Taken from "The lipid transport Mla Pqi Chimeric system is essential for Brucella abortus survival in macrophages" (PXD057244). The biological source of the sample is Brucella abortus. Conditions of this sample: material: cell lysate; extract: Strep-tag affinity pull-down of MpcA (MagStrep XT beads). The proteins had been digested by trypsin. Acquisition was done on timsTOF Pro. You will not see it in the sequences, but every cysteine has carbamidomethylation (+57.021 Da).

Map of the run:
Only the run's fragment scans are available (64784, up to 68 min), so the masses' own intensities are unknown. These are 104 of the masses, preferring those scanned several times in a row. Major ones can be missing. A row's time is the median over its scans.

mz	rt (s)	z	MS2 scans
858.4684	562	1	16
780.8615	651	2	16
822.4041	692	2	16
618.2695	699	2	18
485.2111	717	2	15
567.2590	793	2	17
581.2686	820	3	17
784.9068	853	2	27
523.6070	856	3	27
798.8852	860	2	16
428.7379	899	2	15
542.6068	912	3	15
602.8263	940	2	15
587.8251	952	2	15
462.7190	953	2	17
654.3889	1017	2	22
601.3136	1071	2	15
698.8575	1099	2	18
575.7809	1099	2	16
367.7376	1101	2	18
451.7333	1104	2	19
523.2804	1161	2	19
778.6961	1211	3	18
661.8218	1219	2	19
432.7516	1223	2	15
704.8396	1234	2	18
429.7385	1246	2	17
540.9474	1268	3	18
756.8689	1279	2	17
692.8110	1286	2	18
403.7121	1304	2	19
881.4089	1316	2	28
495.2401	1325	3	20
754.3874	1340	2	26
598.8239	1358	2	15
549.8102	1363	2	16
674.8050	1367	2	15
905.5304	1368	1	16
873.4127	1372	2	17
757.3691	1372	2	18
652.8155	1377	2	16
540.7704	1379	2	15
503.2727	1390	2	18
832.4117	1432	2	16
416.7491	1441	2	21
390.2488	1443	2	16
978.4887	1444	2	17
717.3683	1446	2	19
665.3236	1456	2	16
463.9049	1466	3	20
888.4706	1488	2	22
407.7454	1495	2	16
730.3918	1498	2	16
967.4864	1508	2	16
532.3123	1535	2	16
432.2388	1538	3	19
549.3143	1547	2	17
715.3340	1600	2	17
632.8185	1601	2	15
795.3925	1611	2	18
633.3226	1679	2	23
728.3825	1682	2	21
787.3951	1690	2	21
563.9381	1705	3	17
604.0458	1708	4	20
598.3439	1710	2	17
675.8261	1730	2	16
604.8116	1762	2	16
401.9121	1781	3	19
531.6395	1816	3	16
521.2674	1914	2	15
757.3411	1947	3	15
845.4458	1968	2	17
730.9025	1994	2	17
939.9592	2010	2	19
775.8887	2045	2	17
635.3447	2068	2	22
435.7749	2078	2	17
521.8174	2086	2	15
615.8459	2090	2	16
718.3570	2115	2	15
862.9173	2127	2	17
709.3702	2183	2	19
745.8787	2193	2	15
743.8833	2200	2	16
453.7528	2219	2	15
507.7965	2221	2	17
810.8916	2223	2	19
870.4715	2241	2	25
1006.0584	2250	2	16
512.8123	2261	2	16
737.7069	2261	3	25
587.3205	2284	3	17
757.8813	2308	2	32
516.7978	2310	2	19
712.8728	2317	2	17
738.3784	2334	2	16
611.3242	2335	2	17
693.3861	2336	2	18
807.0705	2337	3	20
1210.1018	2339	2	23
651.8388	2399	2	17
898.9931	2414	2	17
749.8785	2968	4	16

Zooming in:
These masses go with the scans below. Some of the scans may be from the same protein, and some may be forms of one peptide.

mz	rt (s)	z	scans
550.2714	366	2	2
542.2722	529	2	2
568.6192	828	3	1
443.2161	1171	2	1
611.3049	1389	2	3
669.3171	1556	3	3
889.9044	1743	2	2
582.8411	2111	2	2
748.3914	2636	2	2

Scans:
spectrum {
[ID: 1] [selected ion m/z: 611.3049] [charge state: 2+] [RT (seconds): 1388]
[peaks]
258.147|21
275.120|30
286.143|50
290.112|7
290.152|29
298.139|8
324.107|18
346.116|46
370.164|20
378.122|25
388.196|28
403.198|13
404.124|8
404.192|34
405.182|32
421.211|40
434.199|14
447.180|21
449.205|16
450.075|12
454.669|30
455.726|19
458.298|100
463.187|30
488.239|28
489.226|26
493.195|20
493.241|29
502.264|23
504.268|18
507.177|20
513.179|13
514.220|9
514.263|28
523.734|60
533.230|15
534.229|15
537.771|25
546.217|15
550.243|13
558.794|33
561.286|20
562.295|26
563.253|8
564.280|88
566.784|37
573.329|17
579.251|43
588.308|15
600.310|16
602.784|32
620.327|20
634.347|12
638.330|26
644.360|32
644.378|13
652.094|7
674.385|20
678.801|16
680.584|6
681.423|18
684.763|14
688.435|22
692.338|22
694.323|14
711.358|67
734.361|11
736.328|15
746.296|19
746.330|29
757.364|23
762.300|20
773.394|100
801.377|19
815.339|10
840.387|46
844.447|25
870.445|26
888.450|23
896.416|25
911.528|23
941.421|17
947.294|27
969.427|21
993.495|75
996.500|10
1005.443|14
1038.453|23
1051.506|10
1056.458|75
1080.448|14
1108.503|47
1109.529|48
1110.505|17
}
Annotation: 258.15 a3 | 286.14 b3 | 421.21 a4 | 449.21 b4 | 458.30 y4 | 488.24 y9-H2O++ | 573.33 y5 | 602.78 precursor-NH3++ | 644.36 y6 | 746.30 b7-H2O | 773.39 y7 | 993.50 y9 | 1108.50 y10
Putative peptide: LDGYEADPTIK (99%)

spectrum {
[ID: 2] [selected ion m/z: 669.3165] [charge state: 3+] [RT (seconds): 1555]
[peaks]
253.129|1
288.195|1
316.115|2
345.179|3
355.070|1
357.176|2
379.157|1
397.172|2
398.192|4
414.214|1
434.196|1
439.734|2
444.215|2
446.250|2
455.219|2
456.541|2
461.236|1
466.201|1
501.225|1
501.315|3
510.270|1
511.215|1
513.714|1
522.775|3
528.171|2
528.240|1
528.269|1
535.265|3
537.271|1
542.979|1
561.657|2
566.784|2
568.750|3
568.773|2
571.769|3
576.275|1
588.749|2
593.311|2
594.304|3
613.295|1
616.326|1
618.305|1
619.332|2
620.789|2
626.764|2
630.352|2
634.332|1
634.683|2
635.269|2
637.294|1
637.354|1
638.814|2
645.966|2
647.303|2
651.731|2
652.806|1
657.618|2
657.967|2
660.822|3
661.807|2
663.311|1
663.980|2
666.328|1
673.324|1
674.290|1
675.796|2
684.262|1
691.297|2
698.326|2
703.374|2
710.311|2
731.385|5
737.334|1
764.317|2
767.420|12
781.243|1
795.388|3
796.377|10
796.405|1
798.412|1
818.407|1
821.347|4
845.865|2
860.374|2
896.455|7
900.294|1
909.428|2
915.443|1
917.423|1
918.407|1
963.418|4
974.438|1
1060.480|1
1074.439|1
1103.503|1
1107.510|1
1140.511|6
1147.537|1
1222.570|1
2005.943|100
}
Annotation: 414.21 b4 | 439.73 y7-H2O++ | 501.32 y4 | 593.31 y10++ | 630.35 y5 | 663.31 precursor-H2O+++ | 767.42 y6 | 821.35 b7 | 896.46 y7 | 963.42 b9 | 2005.94 precursor
Putative peptide: ARGEEYDAAFEHENVIR (90%)

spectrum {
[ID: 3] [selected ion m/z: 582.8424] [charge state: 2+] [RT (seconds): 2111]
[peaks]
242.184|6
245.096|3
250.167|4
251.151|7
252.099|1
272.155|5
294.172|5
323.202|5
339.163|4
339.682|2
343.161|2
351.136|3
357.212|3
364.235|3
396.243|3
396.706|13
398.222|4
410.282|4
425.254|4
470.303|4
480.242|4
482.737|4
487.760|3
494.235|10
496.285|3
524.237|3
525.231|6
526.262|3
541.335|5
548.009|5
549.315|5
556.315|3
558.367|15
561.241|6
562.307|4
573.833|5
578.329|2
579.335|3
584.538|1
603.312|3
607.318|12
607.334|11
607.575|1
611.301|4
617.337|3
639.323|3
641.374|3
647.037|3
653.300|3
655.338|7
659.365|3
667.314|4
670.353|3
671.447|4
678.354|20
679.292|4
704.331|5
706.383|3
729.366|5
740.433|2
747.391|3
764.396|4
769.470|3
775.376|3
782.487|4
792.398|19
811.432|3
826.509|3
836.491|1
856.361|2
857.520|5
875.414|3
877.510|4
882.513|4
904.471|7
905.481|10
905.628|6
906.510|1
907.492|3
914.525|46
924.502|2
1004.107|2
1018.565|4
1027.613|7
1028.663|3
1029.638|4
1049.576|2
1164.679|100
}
Annotation: 242.18 y2-H2O | 251.15 b2 | 339.68 b6++ | 396.71 b7++ | 470.30 y4-NH3 | 494.24 b4 | 541.34 y5-NH3 | 558.37 y5 | 573.83 precursor-H2O++ | 607.32 b5 | 671.45 y6 | 678.35 b6 | 775.38 b7-NH3 | 792.40 b7 | 905.48 b8 | 914.53 y8 | 1018.57 b9 | 1027.61 y9 | 1164.68 precursor
Putative peptide: HIDQIANLLK (99%)

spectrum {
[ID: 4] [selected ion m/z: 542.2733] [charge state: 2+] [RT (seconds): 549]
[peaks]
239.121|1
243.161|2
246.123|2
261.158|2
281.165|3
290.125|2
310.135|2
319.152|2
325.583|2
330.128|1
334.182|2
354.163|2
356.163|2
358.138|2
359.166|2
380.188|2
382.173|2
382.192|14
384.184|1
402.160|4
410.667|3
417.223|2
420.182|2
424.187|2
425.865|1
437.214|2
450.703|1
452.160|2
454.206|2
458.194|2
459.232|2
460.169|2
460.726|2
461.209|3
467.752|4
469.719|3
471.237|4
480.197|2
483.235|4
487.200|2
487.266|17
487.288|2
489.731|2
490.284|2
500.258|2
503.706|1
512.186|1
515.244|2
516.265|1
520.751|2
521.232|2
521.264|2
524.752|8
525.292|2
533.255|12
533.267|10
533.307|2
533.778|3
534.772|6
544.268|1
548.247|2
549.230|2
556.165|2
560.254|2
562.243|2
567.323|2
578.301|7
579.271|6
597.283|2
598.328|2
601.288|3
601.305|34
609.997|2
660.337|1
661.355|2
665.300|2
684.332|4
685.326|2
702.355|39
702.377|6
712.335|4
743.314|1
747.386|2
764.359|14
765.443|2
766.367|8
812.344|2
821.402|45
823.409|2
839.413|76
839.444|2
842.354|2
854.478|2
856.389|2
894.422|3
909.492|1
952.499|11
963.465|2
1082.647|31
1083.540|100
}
Annotation: 382.19 b3 | 467.75 y8-H2O++ | 483.24 b4 | 487.27 y4 | 533.27 precursor-H2O++ | 579.27 b5-H2O | 597.28 b5 | 601.31 y5 | 685.33 y6-NH3 | 702.36 y6 | 821.40 y7-H2O | 839.41 y7 | 952.50 y8 | 1083.54 precursor
Putative peptide: MLHTNPQSR (99%)

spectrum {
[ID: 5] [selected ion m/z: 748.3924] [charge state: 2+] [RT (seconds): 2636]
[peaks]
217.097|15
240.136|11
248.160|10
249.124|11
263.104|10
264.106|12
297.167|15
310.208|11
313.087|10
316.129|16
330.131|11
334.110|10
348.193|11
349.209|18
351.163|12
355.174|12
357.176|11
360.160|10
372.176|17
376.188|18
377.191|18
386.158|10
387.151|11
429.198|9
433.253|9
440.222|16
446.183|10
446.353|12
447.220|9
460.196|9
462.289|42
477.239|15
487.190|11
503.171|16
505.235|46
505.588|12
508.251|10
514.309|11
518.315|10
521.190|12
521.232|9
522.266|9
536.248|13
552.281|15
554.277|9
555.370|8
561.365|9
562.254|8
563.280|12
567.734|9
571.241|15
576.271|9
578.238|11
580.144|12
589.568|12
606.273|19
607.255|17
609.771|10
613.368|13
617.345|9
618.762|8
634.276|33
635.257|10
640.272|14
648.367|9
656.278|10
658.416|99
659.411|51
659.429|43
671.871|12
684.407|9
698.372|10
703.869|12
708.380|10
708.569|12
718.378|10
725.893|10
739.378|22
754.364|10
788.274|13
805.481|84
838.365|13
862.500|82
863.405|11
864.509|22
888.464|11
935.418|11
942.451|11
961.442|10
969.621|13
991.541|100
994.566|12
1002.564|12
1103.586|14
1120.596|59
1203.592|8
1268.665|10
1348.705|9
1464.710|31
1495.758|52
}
Annotation: 248.16 y2 | 263.10 b2 | 348.19 a3 | 349.21 y3 | 372.18 internal LEE | 376.19 b3 | 429.20 internal LEEG | 462.29 y4 | 477.24 a4 | 505.24 b4 | 552.28 y10-NH3++ | 561.37 y5 | 617.35 y11++ | 634.28 b5 | 658.42 y6 | 739.38 precursor-H2O++ | 805.48 y7 | 838.37 b7 | 862.50 y8 | 935.42 b8 | 991.54 y9 | 1120.60 y10 | 1348.71 y12
Putative peptide: FDLEEGFPVLTTK (99%)

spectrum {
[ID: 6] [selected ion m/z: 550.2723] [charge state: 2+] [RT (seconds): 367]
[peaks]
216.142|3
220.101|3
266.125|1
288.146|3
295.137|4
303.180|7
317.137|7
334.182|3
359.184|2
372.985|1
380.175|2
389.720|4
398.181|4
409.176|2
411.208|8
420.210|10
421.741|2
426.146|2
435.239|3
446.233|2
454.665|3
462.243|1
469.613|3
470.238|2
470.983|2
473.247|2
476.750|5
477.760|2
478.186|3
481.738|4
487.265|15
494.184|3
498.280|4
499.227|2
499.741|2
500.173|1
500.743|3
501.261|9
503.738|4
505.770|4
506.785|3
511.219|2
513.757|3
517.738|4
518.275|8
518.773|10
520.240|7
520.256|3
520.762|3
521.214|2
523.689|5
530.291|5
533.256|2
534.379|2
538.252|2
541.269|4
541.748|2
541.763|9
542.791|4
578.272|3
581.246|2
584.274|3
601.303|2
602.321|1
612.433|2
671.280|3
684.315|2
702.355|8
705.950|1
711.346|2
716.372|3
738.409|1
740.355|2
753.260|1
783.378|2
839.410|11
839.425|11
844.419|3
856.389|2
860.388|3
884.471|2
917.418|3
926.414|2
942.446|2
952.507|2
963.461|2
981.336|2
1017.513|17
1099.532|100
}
Relative to scan 4, this peptide measures about 16.00 Da heavier. Shared peaks include that scan's y4, y5, y6, y7 and y8. Moved by the same mass: that scan's b3 to 398.18, b4 to 499.23.
Annotation: 380.18 b3-H2O | 398.18 b3 | 411.21 y7-H2O++ | 420.21 y7++ | 470.24 y4-NH3 | 476.75 y8++ | 487.27 y4 | 499.23 b4 | 541.27 precursor-H2O++ | 541.76 precursor-NH3++ | 584.27 y5-NH3 | 601.30 y5 | 702.36 y6 | 839.41 y7 | 952.51 y8 | 1099.53 precursor
Putative peptide: M[+15.9949]LHTNPQSR (99%)

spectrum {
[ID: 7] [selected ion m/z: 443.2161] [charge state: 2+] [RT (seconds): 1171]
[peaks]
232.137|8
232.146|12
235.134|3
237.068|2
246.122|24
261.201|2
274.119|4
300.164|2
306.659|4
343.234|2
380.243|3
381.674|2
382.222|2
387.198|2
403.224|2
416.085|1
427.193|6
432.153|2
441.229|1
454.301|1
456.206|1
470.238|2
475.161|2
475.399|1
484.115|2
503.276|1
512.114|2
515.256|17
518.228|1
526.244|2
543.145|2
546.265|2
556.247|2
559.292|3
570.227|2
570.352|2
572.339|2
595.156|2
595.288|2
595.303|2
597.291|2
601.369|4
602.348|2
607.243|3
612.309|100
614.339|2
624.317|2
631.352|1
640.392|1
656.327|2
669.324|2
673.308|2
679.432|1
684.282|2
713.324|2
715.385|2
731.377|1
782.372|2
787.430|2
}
Annotation: 232.14 y2 | 246.12 a2 | 274.12 b2 | 306.66 y6++ | 427.19 y4-NH3 | 515.26 y5 | 595.29 y6-NH3 | 612.31 y6
Putative peptide: SWPAPDGR (90%)

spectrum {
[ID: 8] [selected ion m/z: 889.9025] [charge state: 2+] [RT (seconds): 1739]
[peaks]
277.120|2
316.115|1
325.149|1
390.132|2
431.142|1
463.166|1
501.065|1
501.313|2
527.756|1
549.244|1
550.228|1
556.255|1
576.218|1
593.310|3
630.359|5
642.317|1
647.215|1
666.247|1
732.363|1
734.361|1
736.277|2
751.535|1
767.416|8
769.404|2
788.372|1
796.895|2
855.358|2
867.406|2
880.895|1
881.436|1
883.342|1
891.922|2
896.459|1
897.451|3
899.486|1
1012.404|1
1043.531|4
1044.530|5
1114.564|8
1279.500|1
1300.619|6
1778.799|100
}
Against scan 2, the neutral mass is about 227.14 Da lighter. Recurring here: that scan's y4, y5, y6, y7 and y10++. Shifted by that mass: scan 2's b9 to 736.28 (b7 here).
Annotation: 316.12 b3 | 501.31 y4 | 593.31 y10++ | 630.36 y5 | 642.32 y11-NH3++ | 732.36 y12++ | 736.28 b7 | 767.42 y6 | 788.37 y13-NH3++ | 855.36 a8 | 880.90 precursor-H2O++ | 883.34 b8 | 896.46 y7 | 1012.40 b9 | 1043.53 y8 | 1044.53 y8 isotope | 1114.56 y9 | 1300.62 y11 | 1778.80 precursor
Putative peptide: GEEYDAAFEHENVIR (99%)

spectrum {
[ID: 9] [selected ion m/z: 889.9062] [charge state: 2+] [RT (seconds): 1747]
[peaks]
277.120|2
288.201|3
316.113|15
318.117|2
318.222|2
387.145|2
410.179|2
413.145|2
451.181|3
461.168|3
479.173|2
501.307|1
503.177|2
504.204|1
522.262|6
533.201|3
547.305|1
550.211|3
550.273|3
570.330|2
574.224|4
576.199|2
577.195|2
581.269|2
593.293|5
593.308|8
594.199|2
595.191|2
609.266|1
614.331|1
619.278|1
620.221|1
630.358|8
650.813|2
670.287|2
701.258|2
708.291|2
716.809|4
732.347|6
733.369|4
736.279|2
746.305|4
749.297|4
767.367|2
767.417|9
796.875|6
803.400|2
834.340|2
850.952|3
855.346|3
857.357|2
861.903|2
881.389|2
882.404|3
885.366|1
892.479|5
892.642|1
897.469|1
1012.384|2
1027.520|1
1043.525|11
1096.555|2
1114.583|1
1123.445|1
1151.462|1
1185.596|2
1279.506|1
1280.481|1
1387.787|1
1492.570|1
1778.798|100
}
Same precursor as scan 8 and at about the same time. The peaks in common include scan 8's b9, y4, y5, y6, y8, y9, y10++ and y12++.
Annotation: 288.20 y2 | 316.11 b3 | 451.18 a4 | 461.17 b4-H2O | 479.17 b4 | 501.31 y4 | 522.26 y8++ | 576.20 b5-H2O | 593.31 y10++ | 594.20 b5 | 630.36 y5 | 650.81 y11++ | 732.35 y12++ | 736.28 b7 | 746.31 b13++ | 767.42 y6 | 796.88 y13++ | 881.39 precursor-NH3++ | 1012.38 b9 | 1043.53 y8 | 1096.56 y9-H2O | 1114.58 y9 | 1185.60 y10 | 1778.80 precursor
Putative peptide: GEEYDAAFEHENVIR (99%)

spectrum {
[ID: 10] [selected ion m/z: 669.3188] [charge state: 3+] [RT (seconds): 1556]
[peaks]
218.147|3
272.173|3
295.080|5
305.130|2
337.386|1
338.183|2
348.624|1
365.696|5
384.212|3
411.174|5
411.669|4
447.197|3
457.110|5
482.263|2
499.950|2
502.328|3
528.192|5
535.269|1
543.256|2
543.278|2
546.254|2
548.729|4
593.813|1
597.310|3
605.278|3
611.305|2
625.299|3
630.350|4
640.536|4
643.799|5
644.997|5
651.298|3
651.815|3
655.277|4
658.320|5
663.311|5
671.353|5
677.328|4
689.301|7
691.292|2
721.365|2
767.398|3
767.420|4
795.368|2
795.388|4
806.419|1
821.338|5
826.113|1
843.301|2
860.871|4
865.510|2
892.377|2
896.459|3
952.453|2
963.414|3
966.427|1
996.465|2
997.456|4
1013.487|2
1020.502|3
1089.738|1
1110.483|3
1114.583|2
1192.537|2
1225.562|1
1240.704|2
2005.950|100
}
The same precursor as scan 2 and at about the same time. Shared peaks include that scan's b7, b9, y5, y6 and y7.
Annotation: 384.21 y6++ | 411.17 b7++ | 543.26 b5 | 630.35 y5 | 663.31 precursor-H2O+++ | 689.30 b6-NH3 | 767.42 y6 | 821.34 b7 | 892.38 b8 | 896.46 y7 | 963.41 b9 | 1110.48 b10 | 1114.58 y9
Putative peptide: ARGEEYDAAFEHENVIR (90%)

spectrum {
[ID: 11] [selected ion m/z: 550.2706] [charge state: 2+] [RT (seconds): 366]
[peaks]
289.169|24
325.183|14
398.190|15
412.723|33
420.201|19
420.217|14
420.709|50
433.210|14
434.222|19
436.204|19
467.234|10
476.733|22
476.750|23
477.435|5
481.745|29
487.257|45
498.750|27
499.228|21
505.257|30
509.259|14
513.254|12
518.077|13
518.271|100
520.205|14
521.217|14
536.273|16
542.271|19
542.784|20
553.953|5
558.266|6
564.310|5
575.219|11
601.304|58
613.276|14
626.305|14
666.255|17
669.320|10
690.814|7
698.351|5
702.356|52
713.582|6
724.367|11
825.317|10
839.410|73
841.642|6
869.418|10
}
Same precursor as scan 6 and at about the same time. The peaks in common include that scan's b3, b4, y4, y5, y6, y7, y7++ and y8++.
Annotation: 398.19 b3 | 420.22 y7++ | 476.75 y8++ | 487.26 y4 | 499.23 b4 | 518.27 precursor-CH4SO++ | 601.30 y5 | 613.28 b5 | 702.36 y6 | 839.41 y7
Putative peptide: M[+15.9949]LHTNPQSR (99%)

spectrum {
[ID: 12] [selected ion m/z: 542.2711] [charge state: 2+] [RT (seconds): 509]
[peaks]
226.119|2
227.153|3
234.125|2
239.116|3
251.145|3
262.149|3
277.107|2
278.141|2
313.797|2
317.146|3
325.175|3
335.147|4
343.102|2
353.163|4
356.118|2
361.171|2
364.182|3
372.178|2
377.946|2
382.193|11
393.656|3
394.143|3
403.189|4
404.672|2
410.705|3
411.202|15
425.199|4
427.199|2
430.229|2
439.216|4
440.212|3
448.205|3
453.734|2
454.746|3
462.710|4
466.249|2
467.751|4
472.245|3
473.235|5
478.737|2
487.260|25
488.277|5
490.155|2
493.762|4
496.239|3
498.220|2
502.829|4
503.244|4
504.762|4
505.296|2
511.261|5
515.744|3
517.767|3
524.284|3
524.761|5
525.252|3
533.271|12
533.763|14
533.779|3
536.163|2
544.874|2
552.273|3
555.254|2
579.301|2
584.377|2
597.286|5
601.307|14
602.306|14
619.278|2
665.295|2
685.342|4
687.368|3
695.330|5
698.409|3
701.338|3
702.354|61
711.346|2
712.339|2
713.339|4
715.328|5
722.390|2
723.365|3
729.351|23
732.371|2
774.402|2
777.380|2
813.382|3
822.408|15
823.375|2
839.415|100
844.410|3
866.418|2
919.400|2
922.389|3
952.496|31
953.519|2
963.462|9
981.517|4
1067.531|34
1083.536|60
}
Same precursor as scan 4. The peaks in common include scan 4's b3, b5, y4, y5, y6, y7 and y8.
Annotation: 226.12 internal PQ | 239.12 internal HT | 262.15 y2 | 364.18 b3-H2O | 382.19 b3 | 403.19 b7-NH3++ | 411.20 y7-H2O++ | 467.75 y8-H2O++ | 487.26 y4 | 533.27 precursor-H2O++ | 533.76 precursor-NH3++ | 597.29 b5 | 601.31 y5 | 702.35 y6 | 822.41 b7 | 839.42 y7 | 952.50 y8 | 1083.54 precursor
Putative peptide: MLHTNPQSR (99%)

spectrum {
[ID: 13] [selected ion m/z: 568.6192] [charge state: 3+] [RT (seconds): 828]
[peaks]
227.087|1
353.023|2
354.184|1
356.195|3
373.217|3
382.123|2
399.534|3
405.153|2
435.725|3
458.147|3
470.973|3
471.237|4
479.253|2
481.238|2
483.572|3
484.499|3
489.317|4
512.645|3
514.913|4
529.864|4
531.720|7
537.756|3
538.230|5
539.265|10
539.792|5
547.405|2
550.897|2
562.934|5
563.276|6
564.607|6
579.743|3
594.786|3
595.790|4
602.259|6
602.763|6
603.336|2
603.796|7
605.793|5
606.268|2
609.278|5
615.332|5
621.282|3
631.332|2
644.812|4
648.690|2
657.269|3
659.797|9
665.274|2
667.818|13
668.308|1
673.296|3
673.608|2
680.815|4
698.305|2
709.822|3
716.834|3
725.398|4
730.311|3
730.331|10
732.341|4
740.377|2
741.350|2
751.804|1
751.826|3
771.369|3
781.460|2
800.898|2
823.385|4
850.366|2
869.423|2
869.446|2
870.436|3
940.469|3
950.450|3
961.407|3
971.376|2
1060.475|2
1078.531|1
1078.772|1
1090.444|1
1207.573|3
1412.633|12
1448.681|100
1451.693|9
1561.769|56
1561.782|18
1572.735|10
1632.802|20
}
Annotation: 356.20 internal INQ | 481.24 b5-NH3 | 539.27 y9++ | 562.93 precursor-NH3+++ | 594.79 y10-H2O++ | 603.34 y5 | 603.80 y10++ | 667.82 y11++ | 673.30 b12++ | 869.45 y7 | 940.47 y8 | 1448.68 y12 | 1561.77 y13 | 1632.80 y14
Putative peptide: AAINQEHAEHDELVK (99%)

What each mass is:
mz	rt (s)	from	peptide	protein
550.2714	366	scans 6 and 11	M[+15.9949]LHTNPQSR	thyA
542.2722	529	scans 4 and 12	MLHTNPQSR	thyA
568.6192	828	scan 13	AAINQEHAEHDELVK	moaD
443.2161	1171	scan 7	SWPAPDGR	thyA
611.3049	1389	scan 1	LDGYEADPTIK	thyA
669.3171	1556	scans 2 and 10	ARGEEYDAAFEHENVIR	moaD
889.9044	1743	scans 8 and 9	GEEYDAAFEHENVIR	moaD
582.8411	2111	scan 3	HIDQIANLLK	thyA
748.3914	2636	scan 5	FDLEEGFPVLTTK	thyA

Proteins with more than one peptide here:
- Scans 1, 3, 4, 5, 6, 7, 11 and 12: 5 peptides of Thymidylate synthase (thyA, Q57CA9). These scans cover residues 36-48, 100-126 and 249-259 of its 264 residues.
- Scans 2, 8, 9, 10 and 13: 3 peptides of Molybdopterin synthase sulfur carrier subunit (moaD, Q57E43). These scans cover residues 40-71 of its 85 residues.